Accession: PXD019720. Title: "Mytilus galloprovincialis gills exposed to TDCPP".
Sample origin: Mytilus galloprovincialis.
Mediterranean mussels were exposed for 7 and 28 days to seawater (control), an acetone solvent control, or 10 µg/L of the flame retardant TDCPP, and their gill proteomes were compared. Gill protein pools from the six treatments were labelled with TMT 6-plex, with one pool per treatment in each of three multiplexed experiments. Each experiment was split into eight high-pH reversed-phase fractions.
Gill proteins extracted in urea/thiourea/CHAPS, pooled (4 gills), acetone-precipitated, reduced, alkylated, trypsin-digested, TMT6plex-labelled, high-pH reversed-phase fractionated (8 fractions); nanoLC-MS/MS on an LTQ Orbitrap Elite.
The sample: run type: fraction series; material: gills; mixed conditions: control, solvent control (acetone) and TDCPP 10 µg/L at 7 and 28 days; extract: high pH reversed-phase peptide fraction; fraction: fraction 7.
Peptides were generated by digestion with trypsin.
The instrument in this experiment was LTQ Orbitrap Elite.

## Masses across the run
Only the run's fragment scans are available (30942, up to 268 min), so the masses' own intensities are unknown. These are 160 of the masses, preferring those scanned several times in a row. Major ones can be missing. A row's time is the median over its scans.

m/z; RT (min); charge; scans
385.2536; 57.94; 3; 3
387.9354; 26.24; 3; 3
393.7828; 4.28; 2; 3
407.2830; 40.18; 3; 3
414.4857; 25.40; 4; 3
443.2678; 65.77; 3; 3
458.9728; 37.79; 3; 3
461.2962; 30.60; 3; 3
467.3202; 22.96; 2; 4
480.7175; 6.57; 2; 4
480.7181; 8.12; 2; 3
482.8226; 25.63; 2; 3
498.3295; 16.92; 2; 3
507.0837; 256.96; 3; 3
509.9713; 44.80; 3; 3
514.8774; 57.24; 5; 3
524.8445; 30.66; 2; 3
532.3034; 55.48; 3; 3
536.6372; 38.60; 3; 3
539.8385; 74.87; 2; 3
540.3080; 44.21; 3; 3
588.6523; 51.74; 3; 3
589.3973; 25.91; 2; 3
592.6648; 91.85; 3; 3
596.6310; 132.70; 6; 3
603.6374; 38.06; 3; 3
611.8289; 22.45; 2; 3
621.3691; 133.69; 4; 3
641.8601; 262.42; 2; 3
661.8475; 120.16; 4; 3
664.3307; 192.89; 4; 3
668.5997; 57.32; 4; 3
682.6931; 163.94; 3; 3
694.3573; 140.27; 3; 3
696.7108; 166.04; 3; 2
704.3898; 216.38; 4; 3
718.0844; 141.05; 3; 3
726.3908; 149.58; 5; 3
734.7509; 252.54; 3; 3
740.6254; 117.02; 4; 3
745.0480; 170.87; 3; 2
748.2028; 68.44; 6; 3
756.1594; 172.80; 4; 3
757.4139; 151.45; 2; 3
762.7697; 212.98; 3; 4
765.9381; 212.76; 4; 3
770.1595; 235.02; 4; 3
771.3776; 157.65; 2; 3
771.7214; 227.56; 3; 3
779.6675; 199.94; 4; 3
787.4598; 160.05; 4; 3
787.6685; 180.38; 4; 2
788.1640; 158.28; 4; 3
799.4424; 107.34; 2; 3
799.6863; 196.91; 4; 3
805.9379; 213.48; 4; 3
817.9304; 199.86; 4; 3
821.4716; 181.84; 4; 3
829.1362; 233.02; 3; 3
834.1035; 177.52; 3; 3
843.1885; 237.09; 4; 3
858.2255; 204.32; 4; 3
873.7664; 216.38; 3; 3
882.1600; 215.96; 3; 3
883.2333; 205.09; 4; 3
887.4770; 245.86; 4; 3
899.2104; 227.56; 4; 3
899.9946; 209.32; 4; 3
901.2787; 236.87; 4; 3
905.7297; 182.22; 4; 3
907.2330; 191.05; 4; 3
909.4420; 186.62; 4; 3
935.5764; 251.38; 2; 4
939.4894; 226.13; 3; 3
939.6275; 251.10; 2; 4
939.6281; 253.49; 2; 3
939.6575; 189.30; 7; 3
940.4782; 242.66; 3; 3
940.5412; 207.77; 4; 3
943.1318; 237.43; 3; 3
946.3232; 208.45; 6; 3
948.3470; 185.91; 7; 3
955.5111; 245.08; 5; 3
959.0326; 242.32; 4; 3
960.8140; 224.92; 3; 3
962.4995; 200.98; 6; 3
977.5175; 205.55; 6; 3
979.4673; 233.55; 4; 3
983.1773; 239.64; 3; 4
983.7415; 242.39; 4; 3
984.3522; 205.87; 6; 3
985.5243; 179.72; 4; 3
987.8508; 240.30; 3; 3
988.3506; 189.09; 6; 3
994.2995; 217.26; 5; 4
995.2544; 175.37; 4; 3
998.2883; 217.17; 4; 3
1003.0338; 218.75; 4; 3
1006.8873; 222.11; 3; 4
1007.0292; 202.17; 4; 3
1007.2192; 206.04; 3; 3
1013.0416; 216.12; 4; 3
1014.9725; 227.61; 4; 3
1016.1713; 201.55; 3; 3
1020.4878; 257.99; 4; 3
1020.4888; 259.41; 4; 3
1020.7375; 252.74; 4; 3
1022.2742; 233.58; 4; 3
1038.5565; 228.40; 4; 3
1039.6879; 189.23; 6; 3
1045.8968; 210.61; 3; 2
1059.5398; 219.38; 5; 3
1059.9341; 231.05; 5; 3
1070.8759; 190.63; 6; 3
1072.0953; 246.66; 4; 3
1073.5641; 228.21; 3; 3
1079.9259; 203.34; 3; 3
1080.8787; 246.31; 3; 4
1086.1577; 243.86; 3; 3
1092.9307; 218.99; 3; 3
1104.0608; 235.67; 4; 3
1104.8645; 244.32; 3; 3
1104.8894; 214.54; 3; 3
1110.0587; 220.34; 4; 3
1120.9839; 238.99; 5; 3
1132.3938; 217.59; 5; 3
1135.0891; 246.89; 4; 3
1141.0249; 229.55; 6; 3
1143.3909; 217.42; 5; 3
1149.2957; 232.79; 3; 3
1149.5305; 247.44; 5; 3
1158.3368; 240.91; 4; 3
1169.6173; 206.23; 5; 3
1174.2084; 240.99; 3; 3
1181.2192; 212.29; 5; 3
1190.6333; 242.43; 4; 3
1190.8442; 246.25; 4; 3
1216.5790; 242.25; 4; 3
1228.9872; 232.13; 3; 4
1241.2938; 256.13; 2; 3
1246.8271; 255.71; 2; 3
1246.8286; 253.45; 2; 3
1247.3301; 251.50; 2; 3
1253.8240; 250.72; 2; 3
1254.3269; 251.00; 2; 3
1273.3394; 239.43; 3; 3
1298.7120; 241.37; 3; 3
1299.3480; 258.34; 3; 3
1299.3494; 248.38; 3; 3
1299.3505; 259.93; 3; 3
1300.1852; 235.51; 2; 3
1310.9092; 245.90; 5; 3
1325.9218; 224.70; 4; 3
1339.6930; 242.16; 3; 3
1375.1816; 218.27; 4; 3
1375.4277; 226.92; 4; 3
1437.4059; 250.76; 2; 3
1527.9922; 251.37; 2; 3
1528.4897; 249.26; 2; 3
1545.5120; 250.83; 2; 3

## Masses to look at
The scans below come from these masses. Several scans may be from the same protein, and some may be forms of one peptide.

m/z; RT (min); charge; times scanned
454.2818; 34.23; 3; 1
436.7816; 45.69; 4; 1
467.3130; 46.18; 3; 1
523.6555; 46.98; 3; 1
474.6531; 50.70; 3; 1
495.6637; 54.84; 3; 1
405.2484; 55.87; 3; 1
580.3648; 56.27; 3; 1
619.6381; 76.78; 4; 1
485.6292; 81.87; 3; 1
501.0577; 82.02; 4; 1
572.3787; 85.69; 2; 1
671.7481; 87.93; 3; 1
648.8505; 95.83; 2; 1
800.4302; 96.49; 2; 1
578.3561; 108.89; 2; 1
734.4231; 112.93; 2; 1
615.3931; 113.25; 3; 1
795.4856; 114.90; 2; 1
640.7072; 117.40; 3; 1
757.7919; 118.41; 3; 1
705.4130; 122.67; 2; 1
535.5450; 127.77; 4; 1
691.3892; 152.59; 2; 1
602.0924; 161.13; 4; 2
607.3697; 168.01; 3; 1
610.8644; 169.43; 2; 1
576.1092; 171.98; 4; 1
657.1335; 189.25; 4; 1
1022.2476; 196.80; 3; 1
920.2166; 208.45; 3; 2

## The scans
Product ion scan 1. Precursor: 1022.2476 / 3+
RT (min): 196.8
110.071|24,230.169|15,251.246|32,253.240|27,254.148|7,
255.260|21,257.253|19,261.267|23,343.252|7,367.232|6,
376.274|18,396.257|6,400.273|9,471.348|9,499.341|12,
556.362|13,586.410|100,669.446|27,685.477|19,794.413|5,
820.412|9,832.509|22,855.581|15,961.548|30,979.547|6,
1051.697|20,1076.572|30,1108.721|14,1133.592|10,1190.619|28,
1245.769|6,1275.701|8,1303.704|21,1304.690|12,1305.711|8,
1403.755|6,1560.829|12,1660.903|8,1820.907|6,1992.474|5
Peaks accounted for:
376.274	y1
586.410	y3
685.477	y4
855.581	y6
1051.697	y8
1108.721	y9
1245.769	y10
343.252	b1
400.273	b2
499.341	b3
556.362	b4
669.446	b5
832.509	b6
961.548	b7
1076.572	b8
1133.592	b9
1190.619	b10
1303.704	b11
1560.829	b14
471.348	a3
1275.701	a11
254.148	internal GPV
367.232	internal PVGL
110.071	Imm-H
230.169	cleaved tag
First choice: [+229.1629]-IGVGIYEN[+0.9840]GGIVSAVC[+57.0215]HGPVGLVPLK[+229.1629]
ID confidence: confident

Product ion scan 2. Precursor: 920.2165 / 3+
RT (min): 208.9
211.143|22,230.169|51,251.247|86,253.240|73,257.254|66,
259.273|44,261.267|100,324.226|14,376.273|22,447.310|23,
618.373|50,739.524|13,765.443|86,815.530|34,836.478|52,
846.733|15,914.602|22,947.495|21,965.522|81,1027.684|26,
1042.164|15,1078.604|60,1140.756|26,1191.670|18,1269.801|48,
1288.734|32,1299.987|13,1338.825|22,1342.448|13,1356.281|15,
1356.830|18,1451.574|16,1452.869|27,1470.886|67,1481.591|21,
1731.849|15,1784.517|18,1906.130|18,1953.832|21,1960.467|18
Peaks accounted for:
376.273	y1
447.310	y2
618.373	y4
765.443	y5
836.478	y6
965.522	y7
1078.604	y8
1191.670	y9
1288.734	y10
815.530	b3
914.602	b4
1027.684	b5
1140.756	b6
1269.801	b7
1356.830	b8
1470.886	b9
947.495	y7-18
1338.825	b8-18
1452.869	b9-18
1906.130	b13-17
211.143	internal PL
324.226	internal PLL
230.169	cleaved tag
First choice: [+229.1629]-IK[+229.1629]DVILESNPLLEAFGNAK[+229.1629]
ID confidence: confident

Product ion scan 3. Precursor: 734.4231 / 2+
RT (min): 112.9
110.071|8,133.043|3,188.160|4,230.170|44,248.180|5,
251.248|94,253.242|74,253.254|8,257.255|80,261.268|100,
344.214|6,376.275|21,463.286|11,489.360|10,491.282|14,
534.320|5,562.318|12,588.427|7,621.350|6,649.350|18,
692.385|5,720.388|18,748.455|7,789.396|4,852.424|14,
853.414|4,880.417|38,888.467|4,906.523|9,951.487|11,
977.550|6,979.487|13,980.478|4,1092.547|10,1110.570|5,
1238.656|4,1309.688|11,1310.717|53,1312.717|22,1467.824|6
Peaks accounted for:
376.275	y1
489.360	y2
588.427	y3
748.455	y4
906.523	y6
344.214	b2
491.282	b3
562.318	b4
649.350	b5
720.388	b6
880.417	b7
979.487	b8
463.286	a3
534.320	a4
852.424	a7
951.487	a8
133.043	Imm-C(cam)
230.170	cleaved tag
First choice: [+229.1629]-GGFASAC[+57.0215]VLK[+229.1629]
ID confidence: confident

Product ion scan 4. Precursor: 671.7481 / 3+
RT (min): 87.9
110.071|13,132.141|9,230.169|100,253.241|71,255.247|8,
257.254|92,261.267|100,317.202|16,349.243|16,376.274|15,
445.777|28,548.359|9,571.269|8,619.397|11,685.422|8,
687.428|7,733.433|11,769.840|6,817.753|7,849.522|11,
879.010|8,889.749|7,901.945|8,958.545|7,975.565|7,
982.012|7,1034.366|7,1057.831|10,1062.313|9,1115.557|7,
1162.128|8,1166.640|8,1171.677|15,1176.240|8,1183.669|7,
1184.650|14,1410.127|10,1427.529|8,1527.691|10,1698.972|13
Peaks accounted for:
376.274	y1
548.359	y3
619.397	y4
733.433	y5
975.565	y7
1171.677	y9
317.202	b1
958.545	y7-17
230.169	cleaved tag
First choice: [+229.1629]-SPAK[+229.1629]PVLENAATK[+229.1629]
ID confidence: probable

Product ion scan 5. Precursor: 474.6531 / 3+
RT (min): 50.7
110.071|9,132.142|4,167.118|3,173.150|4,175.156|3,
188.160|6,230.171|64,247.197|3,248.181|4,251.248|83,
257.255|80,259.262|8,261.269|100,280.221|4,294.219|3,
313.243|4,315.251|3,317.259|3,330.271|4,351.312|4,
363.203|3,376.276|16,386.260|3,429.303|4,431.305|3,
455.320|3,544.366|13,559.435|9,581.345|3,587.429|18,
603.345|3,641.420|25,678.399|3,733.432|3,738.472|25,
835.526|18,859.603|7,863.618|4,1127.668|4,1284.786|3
Peaks accounted for:
376.276	y1
544.366	y3
641.420	y4
738.472	y5
835.526	y6
587.429	b1
294.219	b1^2
455.320	y2-18
559.435	a1
363.203	internal PPPA
230.171	cleaved tag
First choice: [+229.1629]-K[+229.1629]PPPAPK[+229.1629]
ID confidence: confident

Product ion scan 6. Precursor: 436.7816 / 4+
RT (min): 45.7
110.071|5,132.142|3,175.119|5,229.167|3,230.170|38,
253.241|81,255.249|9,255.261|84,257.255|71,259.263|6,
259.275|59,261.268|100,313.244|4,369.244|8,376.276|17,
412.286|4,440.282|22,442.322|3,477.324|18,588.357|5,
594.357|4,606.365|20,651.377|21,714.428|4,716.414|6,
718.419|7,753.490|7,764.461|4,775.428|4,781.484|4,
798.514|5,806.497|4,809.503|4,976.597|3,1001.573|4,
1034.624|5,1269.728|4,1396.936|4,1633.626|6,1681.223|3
Peaks accounted for:
376.276	y1
477.324	y2
606.365	y3
781.484	b6
588.357	y3-18
440.282	b2-17
594.357	b4-17
651.377	b5-17
764.461	b6-17
753.490	a6
230.170	cleaved tag
First choice: [+229.1629]-RAPGGIK[+229.1629]ETK[+229.1629]
ID confidence: probable

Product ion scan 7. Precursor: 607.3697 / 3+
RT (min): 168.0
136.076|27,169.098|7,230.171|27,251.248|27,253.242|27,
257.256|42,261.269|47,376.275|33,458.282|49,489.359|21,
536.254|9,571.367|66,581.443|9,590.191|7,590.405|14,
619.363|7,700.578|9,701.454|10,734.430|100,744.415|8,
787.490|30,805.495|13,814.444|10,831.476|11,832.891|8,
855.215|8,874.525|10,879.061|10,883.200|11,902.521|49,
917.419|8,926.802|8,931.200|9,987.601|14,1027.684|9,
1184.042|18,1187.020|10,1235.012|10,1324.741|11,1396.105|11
Peaks accounted for:
376.275	y1
489.359	y2
590.405	y3
805.495	y5
458.282	b2
571.367	b3
734.430	b4
831.476	b5
902.521	b6
787.490	y5-18
874.525	a6
169.098	internal PA
136.076	Imm-Y
230.171	cleaved tag
First choice: [+229.1629]-LDIYPAISQTIK[+229.1629]
ID confidence: confident

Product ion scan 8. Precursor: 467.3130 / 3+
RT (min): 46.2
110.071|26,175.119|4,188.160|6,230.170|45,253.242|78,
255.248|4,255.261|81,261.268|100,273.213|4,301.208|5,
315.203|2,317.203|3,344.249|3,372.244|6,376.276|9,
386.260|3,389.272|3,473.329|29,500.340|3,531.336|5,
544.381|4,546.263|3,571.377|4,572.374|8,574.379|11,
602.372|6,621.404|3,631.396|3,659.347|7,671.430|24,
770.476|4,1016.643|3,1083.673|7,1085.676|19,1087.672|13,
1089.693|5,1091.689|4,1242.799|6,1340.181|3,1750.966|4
Peaks accounted for:
376.276	y1
473.329	y2
574.379	y3
671.430	y4
301.208	b1
372.244	b2
273.213	a1
344.249	a2
230.170	cleaved tag
First choice: [+229.1629]-AAK[+229.1629]PTPK[+229.1629]
ID confidence: confident

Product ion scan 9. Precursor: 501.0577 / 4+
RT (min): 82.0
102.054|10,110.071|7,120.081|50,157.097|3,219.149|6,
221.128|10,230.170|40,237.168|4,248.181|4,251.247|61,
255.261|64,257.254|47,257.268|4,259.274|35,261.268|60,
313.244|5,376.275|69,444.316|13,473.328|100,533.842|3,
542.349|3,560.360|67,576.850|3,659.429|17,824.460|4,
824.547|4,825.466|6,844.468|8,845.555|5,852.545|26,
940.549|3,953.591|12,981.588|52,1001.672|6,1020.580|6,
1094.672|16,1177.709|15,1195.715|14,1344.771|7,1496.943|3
Peaks accounted for:
376.275	y1
473.328	y2
237.168	y2^2
560.360	y3
659.429	y4
852.545	b4
981.588	b5
1094.672	b6
1195.715	b7
542.349	y3-18
1177.709	b7-18
824.547	a4
953.591	a5
102.054	Imm-E
110.071	Imm-H
120.081	Imm-F
230.170	cleaved tag
First choice: [+229.1629]-AK[+229.1629]GHEITFVSPK[+229.1629]
ID confidence: confident

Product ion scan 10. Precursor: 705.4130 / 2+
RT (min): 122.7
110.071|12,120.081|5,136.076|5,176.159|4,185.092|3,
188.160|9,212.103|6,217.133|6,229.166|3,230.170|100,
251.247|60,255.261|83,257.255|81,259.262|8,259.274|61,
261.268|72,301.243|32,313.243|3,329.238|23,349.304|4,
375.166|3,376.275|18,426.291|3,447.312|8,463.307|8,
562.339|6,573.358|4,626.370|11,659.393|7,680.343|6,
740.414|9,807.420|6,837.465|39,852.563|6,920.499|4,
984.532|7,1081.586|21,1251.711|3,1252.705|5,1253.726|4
Peaks accounted for:
376.275	y1
463.307	y2
626.370	y3
740.414	y4
837.465	y5
984.532	y6
1081.586	y7
329.238	b1
426.291	b2
573.358	b3
301.243	a1
375.166	internal PNY
120.081	Imm-F
136.076	Imm-Y
230.170	cleaved tag
First choice: [+229.1629]-VPFPNYSK[+229.1629]
ID confidence: confident

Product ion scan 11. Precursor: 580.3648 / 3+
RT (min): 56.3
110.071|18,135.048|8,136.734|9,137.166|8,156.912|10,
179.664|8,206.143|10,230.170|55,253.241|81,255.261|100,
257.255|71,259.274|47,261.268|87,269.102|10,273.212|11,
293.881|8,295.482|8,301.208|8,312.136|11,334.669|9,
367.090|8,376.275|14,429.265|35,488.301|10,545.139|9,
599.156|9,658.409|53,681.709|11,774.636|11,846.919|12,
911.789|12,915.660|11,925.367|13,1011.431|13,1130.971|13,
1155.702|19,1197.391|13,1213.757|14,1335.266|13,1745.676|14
Peaks accounted for:
376.275	y1
658.409	y4
1213.757	y7
301.208	b1
429.265	b2
273.212	a1
230.170	cleaved tag
First choice: [+229.1629]-AQPPTK[+229.1629]PGQK[+229.1629]
ID confidence: confident

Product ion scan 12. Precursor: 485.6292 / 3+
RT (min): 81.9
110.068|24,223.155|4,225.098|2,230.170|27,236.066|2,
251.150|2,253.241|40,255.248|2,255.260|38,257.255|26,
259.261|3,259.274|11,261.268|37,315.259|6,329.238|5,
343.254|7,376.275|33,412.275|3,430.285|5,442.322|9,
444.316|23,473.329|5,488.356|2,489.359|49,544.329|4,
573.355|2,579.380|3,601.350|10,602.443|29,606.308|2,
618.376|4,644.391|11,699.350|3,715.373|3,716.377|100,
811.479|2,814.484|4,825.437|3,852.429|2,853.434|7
Peaks accounted for:
376.275	y1
489.359	y2
602.443	y3
343.254	b1
430.285	b2
544.329	b3
601.350	b4
716.377	b5
853.434	b6
412.275	b2-18
699.350	b5-17
315.259	a1
573.355	a4
825.437	a6
223.155	internal HL-28
251.150	internal HL
230.170	cleaved tag
First choice: [+229.1629]-LSNGDHLIK[+229.1629]
ID confidence: confident

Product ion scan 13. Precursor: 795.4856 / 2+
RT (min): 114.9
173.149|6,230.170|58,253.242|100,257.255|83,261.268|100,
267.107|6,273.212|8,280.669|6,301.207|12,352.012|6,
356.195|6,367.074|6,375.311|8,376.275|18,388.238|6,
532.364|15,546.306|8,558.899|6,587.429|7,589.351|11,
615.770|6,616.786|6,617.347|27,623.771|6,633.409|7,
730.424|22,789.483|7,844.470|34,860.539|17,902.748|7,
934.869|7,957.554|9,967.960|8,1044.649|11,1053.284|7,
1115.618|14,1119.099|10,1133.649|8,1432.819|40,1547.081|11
Peaks accounted for:
376.275	y1
532.364	y3
633.409	y4
860.539	y6
1044.649	y8
301.207	b1
388.238	b2
546.306	b4
617.347	b5
730.424	b6
844.470	b7
957.554	b8
1115.618	b10
273.212	a1
589.351	a5
230.170	cleaved tag
First choice: [+229.1629]-ASTGALNLTGVK[+229.1629]
ID confidence: confident

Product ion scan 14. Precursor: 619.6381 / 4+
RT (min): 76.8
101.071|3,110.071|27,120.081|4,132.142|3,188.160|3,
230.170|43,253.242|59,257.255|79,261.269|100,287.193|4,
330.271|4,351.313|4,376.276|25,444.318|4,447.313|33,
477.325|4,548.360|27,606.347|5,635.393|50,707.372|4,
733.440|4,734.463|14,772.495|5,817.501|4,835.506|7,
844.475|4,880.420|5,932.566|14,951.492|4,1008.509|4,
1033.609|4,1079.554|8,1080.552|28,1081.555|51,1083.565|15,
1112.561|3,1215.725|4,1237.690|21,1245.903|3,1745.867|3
Peaks accounted for:
376.276	y1
447.313	y2
548.360	y3
635.393	y4
734.463	y5
835.506	y6
932.566	y7
1033.609	y8
287.193	b1
772.495	b8^2
817.501	y6-18
230.170	cleaved tag
First choice: [+229.1629]-GK[+229.1629]VNK[+229.1629]VETPTVSTAK[+229.1629]
ID confidence: confident

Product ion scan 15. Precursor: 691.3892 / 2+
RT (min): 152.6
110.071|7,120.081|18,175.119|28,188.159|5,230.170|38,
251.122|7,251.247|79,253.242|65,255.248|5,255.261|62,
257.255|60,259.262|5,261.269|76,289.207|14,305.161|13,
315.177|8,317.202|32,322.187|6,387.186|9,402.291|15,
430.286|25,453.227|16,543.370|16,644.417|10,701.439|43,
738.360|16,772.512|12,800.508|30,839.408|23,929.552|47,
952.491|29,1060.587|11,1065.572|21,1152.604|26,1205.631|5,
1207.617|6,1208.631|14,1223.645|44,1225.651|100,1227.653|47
Peaks accounted for:
175.119	y1
322.187	y2
453.227	y3
738.360	y6
839.408	y7
952.491	y8
1065.572	y9
317.202	b1
430.286	b2
543.370	b3
644.417	b4
701.439	b5
800.508	b6
929.552	b7
1060.587	b8
305.161	y2-17
289.207	a1
402.291	a2
772.512	a6
387.186	internal TGVE
120.081	Imm-F
230.170	cleaved tag
First choice: [+229.1629]-SIITGVEMFR
ID confidence: confident

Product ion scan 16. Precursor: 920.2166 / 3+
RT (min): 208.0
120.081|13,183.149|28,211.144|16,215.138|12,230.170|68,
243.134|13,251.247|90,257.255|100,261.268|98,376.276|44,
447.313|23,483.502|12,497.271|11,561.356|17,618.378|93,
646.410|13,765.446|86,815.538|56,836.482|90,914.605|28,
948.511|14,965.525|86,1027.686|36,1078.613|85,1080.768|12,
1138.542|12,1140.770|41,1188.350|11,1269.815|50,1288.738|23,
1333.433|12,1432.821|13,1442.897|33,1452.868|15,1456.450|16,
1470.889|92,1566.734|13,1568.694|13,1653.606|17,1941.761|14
The same precursor as scan 2. Recurring here: scan 2's y1, y2, y4, y5, y6, y7, y8 and y10.
Peaks accounted for:
376.276	y1
447.313	y2
561.356	y3
618.378	y4
765.446	y5
836.482	y6
965.525	y7
1078.613	y8
1288.738	y10
815.538	b3
914.605	b4
1027.686	b5
1140.770	b6
1269.815	b7
1470.889	b9
1452.868	b9-18
1442.897	a9
183.149	internal PL-28
211.144	internal PL
215.138	internal LE-28
243.134	internal LE
120.081	Imm-F
230.170	cleaved tag
First choice: [+229.1629]-IK[+229.1629]DVILESNPLLEAFGNAK[+229.1629]
ID confidence: confident

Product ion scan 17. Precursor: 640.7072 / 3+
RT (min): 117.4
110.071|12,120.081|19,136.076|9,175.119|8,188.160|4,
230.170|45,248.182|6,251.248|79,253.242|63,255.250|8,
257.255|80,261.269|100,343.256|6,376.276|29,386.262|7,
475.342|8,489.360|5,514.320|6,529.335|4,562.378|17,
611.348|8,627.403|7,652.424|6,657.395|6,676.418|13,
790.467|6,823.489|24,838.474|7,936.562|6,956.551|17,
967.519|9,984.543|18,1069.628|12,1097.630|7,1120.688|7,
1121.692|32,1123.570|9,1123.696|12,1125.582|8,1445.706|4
Peaks accounted for:
376.276	y1
475.342	y2
562.378	y3
676.418	y4
823.489	y5
936.562	y6
984.543	b6
1097.630	b7
611.348	b3-17
838.474	b5-17
967.519	b6-17
956.551	a6
1069.628	a7
120.081	Imm-F
230.170	cleaved tag
First choice: [+229.1629]-RQNINELFNSVK[+229.1629]
ID confidence: confident

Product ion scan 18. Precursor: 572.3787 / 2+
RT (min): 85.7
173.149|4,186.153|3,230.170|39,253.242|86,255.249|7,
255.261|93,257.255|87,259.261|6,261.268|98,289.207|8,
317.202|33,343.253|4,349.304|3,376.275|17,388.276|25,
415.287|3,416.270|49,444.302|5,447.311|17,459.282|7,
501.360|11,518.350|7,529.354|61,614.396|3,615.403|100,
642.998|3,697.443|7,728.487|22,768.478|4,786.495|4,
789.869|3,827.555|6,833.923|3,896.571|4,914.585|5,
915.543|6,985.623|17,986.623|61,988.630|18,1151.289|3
Peaks accounted for:
376.275	y1
447.311	y2
518.350	y3
615.403	y4
728.487	y5
827.555	y6
317.202	b1
416.270	b2
529.354	b3
697.443	b5
768.478	b6
289.207	a1
388.276	a2
501.360	a3
230.170	cleaved tag
First choice: [+229.1629]-SVLPAAK[+229.1629]
ID confidence: confident

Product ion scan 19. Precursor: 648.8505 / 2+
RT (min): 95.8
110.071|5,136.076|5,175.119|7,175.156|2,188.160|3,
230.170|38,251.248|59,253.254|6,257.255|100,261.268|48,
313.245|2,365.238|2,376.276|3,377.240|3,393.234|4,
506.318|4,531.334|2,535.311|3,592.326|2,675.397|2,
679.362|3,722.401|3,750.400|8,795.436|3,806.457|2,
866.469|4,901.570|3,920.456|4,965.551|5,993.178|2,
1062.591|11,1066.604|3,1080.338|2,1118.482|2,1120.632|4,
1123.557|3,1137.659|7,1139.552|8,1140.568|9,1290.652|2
Peaks accounted for:
175.119	y1
920.456	y9
377.240	b1
535.311	b3
592.326	b4
679.362	b5
750.400	b6
722.401	a6
230.170	cleaved tag
First choice: [+229.1629]-FASGSAVLC[+57.0215]R
ID confidence: probable

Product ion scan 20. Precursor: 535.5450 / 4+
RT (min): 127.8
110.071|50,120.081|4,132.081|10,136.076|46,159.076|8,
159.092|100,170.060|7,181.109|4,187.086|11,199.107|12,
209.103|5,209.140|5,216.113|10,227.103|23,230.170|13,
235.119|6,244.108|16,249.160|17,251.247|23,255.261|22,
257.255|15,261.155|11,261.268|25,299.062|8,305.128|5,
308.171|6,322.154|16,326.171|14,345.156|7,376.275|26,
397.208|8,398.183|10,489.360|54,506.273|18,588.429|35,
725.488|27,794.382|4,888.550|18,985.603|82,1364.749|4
Peaks accounted for:
376.275	y1
489.360	y2
588.429	y3
725.488	y4
888.550	y5
985.603	y6
159.076	b2
345.156	b3
181.109	internal AH-28
199.107	internal PE-28
209.103	internal AH
216.113	internal GW-28
227.103	internal PE
235.119	internal HP
244.108	internal GW
308.171	internal VAH
326.171	internal PEV
397.208	internal PEVA
398.183	internal HPY
110.071	Imm-H
136.076	Imm-Y
159.092	Imm-W
230.170	cleaved tag
First choice: TGWYLPEVAHPYHVLK[+229.1629]
ID confidence: confident

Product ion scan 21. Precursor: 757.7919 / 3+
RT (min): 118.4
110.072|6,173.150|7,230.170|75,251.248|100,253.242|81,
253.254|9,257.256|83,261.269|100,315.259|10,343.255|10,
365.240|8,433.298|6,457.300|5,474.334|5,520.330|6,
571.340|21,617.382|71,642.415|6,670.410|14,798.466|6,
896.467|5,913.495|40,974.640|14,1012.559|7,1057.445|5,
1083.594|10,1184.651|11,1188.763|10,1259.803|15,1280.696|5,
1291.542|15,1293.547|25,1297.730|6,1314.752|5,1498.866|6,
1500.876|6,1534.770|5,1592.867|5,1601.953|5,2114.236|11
Peaks accounted for:
433.298	y2
520.330	y3
617.382	y4
974.640	y5
1188.763	y7
1259.803	y8
1601.953	y11
343.255	b1
457.300	b2
571.340	b3
670.410	b4
798.466	b5
913.495	b6
1012.559	b7
1083.594	b8
1184.651	b9
1297.730	b10
896.467	b6-17
1280.696	b10-17
315.259	a1
642.415	a4
230.170	cleaved tag
First choice: [+229.1629]-LNNVQDVATLK[+229.1629]PSGK[+229.1629]
ID confidence: confident

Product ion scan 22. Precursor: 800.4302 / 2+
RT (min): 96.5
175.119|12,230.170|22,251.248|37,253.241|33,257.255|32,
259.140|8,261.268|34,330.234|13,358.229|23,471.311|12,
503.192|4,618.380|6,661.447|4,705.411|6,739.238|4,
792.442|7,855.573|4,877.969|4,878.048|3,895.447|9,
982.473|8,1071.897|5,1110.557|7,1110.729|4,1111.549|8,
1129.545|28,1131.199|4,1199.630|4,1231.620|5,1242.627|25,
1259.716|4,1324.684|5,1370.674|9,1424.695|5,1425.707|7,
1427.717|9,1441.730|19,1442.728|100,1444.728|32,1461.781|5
Peaks accounted for:
175.119	y1
895.447	y9
982.473	y10
1129.545	y11
1242.627	y12
358.229	b1
471.311	b2
618.380	b3
705.411	b4
792.442	b5
1110.557	b9
1324.684	b11
259.140	y2-17
330.234	a1
230.170	cleaved tag
First choice: [+229.1629]-QIFSSSGSSTLTR
ID confidence: confident

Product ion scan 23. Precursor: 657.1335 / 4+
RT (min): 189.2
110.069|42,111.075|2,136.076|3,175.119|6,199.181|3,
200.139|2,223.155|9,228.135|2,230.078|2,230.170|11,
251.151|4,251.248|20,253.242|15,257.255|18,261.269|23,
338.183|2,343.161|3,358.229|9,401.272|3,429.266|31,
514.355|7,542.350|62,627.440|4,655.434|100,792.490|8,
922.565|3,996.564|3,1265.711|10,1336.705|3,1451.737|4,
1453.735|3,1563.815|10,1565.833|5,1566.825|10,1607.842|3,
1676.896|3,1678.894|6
Peaks accounted for:
175.119	y1
338.183	y2
922.565	y5
1265.711	y8
358.229	b1
429.266	b2
542.350	b3
655.434	b4
792.490	b5
401.272	a2
514.355	a3
627.440	a4
200.139	internal NL-28
223.155	internal LH-28
228.135	internal NL
230.078	internal DN
251.151	internal LH
343.161	internal LDN
136.076	Imm-Y
230.170	cleaved tag
First choice: [+229.1629]-QAILHILDNLDLDK[+229.1629]LNYR
ID confidence: confident

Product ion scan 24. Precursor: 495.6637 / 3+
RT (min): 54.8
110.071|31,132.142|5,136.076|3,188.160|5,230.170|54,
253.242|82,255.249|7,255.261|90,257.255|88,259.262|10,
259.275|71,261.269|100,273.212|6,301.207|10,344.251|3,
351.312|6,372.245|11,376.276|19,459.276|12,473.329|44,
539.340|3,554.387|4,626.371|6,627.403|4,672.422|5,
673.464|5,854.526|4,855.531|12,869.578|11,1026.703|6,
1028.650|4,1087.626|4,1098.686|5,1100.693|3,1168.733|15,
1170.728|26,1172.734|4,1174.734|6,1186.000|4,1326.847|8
Peaks accounted for:
376.276	y1
473.329	y2
1026.703	y5
301.207	b1
372.245	b2
459.276	b3
273.212	a1
344.251	a2
230.170	cleaved tag
First choice: [+229.1629]-AASPVK[+229.1629]PK[+229.1629]
ID confidence: probable

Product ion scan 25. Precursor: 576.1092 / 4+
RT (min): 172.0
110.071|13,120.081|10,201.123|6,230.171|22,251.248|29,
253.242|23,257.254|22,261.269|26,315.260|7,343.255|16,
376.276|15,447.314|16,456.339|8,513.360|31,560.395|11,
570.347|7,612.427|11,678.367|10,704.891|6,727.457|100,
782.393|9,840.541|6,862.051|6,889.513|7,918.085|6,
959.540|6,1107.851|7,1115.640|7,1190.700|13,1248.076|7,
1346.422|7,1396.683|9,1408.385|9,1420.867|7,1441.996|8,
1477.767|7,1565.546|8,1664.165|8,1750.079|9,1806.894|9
Peaks accounted for:
376.276	y1
447.314	y2
560.395	y3
343.255	b1
456.339	b2
513.360	b3
612.427	b4
727.457	b5
840.541	b6
315.260	a1
570.347	internal PDK[+229.1629]
120.081	Imm-F
230.171	cleaved tag
First choice: [+229.1629]-IIGVDINPDK[+229.1629]FAIAK[+229.1629]
ID confidence: confident

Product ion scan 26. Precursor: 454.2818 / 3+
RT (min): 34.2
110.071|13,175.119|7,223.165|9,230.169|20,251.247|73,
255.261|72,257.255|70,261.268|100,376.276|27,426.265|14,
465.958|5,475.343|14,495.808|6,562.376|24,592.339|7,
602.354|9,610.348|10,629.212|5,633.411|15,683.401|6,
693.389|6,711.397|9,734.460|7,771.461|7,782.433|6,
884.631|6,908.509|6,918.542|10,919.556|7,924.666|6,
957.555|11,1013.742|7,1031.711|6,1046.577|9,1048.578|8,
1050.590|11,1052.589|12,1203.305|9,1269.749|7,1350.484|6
Peaks accounted for:
376.276	y1
475.343	y2
562.376	y3
633.411	y4
734.460	y5
918.542	y7
426.265	b2-17
610.348	b4-17
711.397	b5-17
782.433	b6-17
230.169	cleaved tag
First choice: [+229.1629]-GRPSTASVK[+229.1629]
ID confidence: confident

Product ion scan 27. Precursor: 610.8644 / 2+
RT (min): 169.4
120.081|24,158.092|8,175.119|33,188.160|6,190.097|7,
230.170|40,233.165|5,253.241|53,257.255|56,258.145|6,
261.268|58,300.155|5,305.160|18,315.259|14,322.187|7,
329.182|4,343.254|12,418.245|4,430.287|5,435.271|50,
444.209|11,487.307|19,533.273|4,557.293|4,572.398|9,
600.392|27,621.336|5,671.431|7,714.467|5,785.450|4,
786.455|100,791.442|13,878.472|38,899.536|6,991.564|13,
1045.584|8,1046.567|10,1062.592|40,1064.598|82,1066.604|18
Peaks accounted for:
175.119	y1
322.187	y2
435.271	y3
621.336	y5
791.442	y7
878.472	y8
343.254	b1
430.287	b2
487.307	b3
600.392	b4
671.431	b5
786.455	b6
899.536	b7
158.092	y1-17
305.160	y2-17
418.245	y3-17
533.273	y4-17
315.259	a1
572.398	a4
258.145	internal SGI
300.155	internal IAD
329.182	internal SGIA
120.081	Imm-F
230.170	cleaved tag
First choice: [+229.1629]-LSGIADIFR
ID confidence: confident

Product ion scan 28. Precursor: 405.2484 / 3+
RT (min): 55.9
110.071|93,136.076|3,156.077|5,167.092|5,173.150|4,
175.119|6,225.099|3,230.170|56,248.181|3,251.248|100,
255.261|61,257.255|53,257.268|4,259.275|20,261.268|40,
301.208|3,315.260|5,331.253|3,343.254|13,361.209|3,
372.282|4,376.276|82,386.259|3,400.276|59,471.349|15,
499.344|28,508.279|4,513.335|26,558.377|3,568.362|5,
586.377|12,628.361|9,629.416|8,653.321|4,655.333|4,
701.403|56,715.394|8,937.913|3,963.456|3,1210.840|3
Peaks accounted for:
376.276	y1
513.335	y2
628.361	y3
715.394	y4
343.254	b1
400.276	b2
499.344	b3
586.377	b4
701.403	b5
568.362	b4-18
315.260	a1
372.282	a2
471.349	a3
558.377	a4
110.071	Imm-H
230.170	cleaved tag
First choice: [+229.1629]-LGVSDHK[+229.1629]
ID confidence: confident

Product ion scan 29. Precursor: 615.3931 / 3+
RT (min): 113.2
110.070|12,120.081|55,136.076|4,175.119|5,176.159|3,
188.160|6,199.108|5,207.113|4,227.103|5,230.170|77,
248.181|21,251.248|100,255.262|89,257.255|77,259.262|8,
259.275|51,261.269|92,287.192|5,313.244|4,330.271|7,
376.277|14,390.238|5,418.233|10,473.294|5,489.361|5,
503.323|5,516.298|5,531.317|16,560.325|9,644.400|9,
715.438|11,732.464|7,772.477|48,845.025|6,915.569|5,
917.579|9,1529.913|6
Peaks accounted for:
376.277	y1
489.361	y2
772.477	y5
287.192	b1
418.233	b2
531.317	b3
644.400	b4
715.438	b5
390.238	a2
503.323	a3
230.170	cleaved tag
First choice: [+229.1629]-GMIIAK[+229.1629]PGEIK[+229.1629]
ID confidence: confident

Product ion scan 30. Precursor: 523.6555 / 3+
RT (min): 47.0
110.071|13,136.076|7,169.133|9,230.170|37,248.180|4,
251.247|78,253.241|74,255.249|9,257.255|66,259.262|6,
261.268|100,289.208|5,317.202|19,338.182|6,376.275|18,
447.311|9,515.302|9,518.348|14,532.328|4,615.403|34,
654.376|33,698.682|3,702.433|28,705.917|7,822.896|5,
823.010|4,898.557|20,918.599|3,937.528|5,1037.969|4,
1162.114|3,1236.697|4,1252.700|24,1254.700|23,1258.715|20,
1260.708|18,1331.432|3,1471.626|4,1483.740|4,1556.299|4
Peaks accounted for:
376.275	y1
447.311	y2
518.348	y3
615.403	y4
702.433	y5
898.557	y7
317.202	b1
515.302	b3
654.376	b4-17
937.528	b7-17
289.208	a1
230.170	cleaved tag
First choice: [+229.1629]-SPTRPVSPAAK[+229.1629]
ID confidence: confident

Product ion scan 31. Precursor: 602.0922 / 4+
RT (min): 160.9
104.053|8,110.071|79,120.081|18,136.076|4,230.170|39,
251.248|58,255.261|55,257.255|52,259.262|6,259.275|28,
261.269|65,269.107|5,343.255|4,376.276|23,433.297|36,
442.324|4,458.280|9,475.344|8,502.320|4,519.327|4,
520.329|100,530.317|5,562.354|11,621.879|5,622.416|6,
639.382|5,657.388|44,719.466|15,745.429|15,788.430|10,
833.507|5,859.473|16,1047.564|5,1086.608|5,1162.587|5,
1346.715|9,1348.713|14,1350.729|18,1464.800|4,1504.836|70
Peaks accounted for:
376.276	y1
433.297	y2
520.329	y3
657.388	y4
788.430	y5
343.255	b1
458.280	b2
621.879	b7^2
1504.836	b9
502.320	y3-18
639.382	y4-18
269.107	internal MH
104.053	Imm-M
110.071	Imm-H
120.081	Imm-F
230.170	cleaved tag
First choice: [+229.1629]-LDK[+229.1629]INEAFDLMHSGK[+229.1629]
ID confidence: confident

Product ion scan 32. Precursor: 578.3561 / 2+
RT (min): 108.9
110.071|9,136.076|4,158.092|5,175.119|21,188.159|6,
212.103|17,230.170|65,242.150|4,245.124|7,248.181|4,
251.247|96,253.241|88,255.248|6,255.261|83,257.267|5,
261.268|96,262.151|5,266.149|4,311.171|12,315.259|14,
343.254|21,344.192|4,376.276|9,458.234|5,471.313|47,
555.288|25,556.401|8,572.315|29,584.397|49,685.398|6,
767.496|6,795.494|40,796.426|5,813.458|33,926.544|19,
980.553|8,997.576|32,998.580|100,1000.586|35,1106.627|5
Peaks accounted for:
175.119	y1
262.151	y2
572.315	y5
685.398	y6
813.458	y7
343.254	b1
471.313	b2
584.397	b3
795.494	b5
158.092	y1-17
245.124	y2-17
344.192	y3-17
458.234	y4-17
555.288	y5-17
796.426	y7-17
315.259	a1
556.401	a3
767.496	a5
311.171	internal PNV
230.170	cleaved tag
First choice: [+229.1629]-IQLPNVSR
ID confidence: confident

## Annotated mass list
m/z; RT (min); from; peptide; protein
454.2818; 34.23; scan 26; [+229.1629]-GRPSTASVK[+229.1629]; Myosin I (A0A8B6C3L8)
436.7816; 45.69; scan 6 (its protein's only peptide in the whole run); [+229.1629]-RAPGGIK[+229.1629]ETK[+229.1629]; Myeloid leukemia factor 1 (A0A8B6BGN5) (rests on one peptide)
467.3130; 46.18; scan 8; [+229.1629]-AAK[+229.1629]PTPK[+229.1629]; Antigen KI-67 (A0A8B6CXX8)
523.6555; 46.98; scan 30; [+229.1629]-SPTRPVSPAAK[+229.1629]; Antigen KI-67 (A0A8B6CXX8)
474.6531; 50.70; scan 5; [+229.1629]-K[+229.1629]PPPAPK[+229.1629]; Myosin I (A0A8B6C3L8)
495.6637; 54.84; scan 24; [+229.1629]-AASPVK[+229.1629]PK[+229.1629]; Antigen KI-67 (A0A8B6CXX8)
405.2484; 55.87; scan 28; [+229.1629]-LGVSDHK[+229.1629]; DJ-1/PfpI domain-containing protein (A0A8B6DHR2)
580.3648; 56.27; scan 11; [+229.1629]-AQPPTK[+229.1629]PGQK[+229.1629]; Elongation factor Tu, mitochondrial (A0A8B6EGY0)
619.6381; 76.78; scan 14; [+229.1629]-GK[+229.1629]VNK[+229.1629]VETPTVSTAK[+229.1629]; a variant or close relative of Antigen KI-67 (A0A8B6CXX8)
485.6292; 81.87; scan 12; [+229.1629]-LSNGDHLIK[+229.1629]; DJ-1/PfpI domain-containing protein (A0A8B6DHR2)
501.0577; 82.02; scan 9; [+229.1629]-AK[+229.1629]GHEITFVSPK[+229.1629]; DJ-1/PfpI domain-containing protein (A0A8B6DHR2)
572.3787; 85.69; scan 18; [+229.1629]-SVLPAAK[+229.1629]; Antigen KI-67 (A0A8B6CXX8)
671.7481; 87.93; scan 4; [+229.1629]-SPAK[+229.1629]PVLENAATK[+229.1629]; Antigen KI-67 (A0A8B6CXX8)
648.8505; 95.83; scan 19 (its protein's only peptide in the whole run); [+229.1629]-FASGSAVLC[+57.0215]R; Blast:Heat shock 70 kDa protein 12B (A0A8B6CV76) (rests on one peptide)
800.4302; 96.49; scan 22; [+229.1629]-QIFSSSGSSTLTR; Myosin XVIII (A0A8B6FHP7)
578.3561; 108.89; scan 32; [+229.1629]-IQLPNVSR; Antigen KI-67 (A0A8B6CXX8)
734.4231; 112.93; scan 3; [+229.1629]-GGFASAC[+57.0215]VLK[+229.1629]; Myosin XVIII (A0A8B6FHP7)
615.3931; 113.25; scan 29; [+229.1629]-GMIIAK[+229.1629]PGEIK[+229.1629]; Elongation factor Tu, mitochondrial (A0A8B6EGY0)
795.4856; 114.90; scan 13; [+229.1629]-ASTGALNLTGVK[+229.1629]; Antigen KI-67 (A0A8B6CXX8)
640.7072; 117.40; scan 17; [+229.1629]-RQNINELFNSVK[+229.1629]; Myosin XVIII (A0A8B6FHP7)
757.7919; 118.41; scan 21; [+229.1629]-LNNVQDVATLK[+229.1629]PSGK[+229.1629]; Myosin I (A0A8B6C3L8)
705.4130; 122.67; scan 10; [+229.1629]-VPFPNYSK[+229.1629]; Amine oxidase (A0A8B6DLG4)
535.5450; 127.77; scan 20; TGWYLPEVAHPYHVLK[+229.1629]; DJ-1/PfpI domain-containing protein (A0A8B6DHR2)
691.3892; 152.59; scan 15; [+229.1629]-SIITGVEMFR; Elongation factor Tu, mitochondrial (A0A8B6EGY0)
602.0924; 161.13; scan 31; [+229.1629]-LDK[+229.1629]INEAFDLMHSGK[+229.1629]; S-(hydroxymethyl)glutathione dehydrogenase (A0A8B6GYI0)
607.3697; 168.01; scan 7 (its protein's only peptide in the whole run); [+229.1629]-LDIYPAISQTIK[+229.1629]; Heparan sulfate proteoglycan 2 (Perlecan) (A0A8B6D4G6) (rests on one peptide)
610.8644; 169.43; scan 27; [+229.1629]-LSGIADIFR; Antigen KI-67 (A0A8B6CXX8)
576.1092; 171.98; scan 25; [+229.1629]-IIGVDINPDK[+229.1629]FAIAK[+229.1629]; S-(hydroxymethyl)glutathione dehydrogenase (A0A8B6GYI0)
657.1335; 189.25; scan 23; [+229.1629]-QAILHILDNLDLDK[+229.1629]LNYR; Myosin XVIII (A0A8B6FHP7)
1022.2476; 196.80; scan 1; [+229.1629]-IGVGIYEN[+0.9840]GGIVSAVC[+57.0215]HGPVGLVPLK[+229.1629]; DJ-1/PfpI domain-containing protein (A0A8B6DHR2)
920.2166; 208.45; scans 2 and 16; [+229.1629]-IK[+229.1629]DVILESNPLLEAFGNAK[+229.1629]; Myosin I (A0A8B6C3L8)

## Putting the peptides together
- Scans 1, 9, 12, 20 and 28: 5 peptides of DJ-1/PfpI domain-containing protein (MGAL_10B009790, A0A8B6DHR2). These scans cover residues 33-67 and 138-172 of its 244 residues.
- Scans 2, 5, 16, 21 and 26: 4 peptides of Myosin I (MGAL_10B069192, A0A8B6C3L8). These scans cover residues 153-171, 567-575, 911-925 and 1054-1060 of its 1119 residues.
- Scans 3, 17, 22 and 23: 4 peptides of Myosin XVIII (MGAL_10B019248, A0A8B6FHP7). These scans cover residues 375-384, 726-738, 978-989 and 1142-1159 of its 1789 residues.
- Scans 4, 8, 13, 14, 18, 24, 27, 30 and 32: 9 peptides of Antigen KI-67 (MGAL_10B066930, A0A8B6CXX8) or of its close relatives.
- Scans 11, 15 and 29: 3 peptides of Elongation factor Tu, mitochondrial (MGAL_10B052720, A0A8B6EGY0). These scans cover residues 34-43, 295-304 and 331-341 of its 461 residues.
- Scans 25 and 31: 2 peptides of S-(hydroxymethyl)glutathione dehydrogenase (MGAL_10B056466, A0A8B6GYI0). These scans cover residues 227-241 and 361-375 of its 384 residues.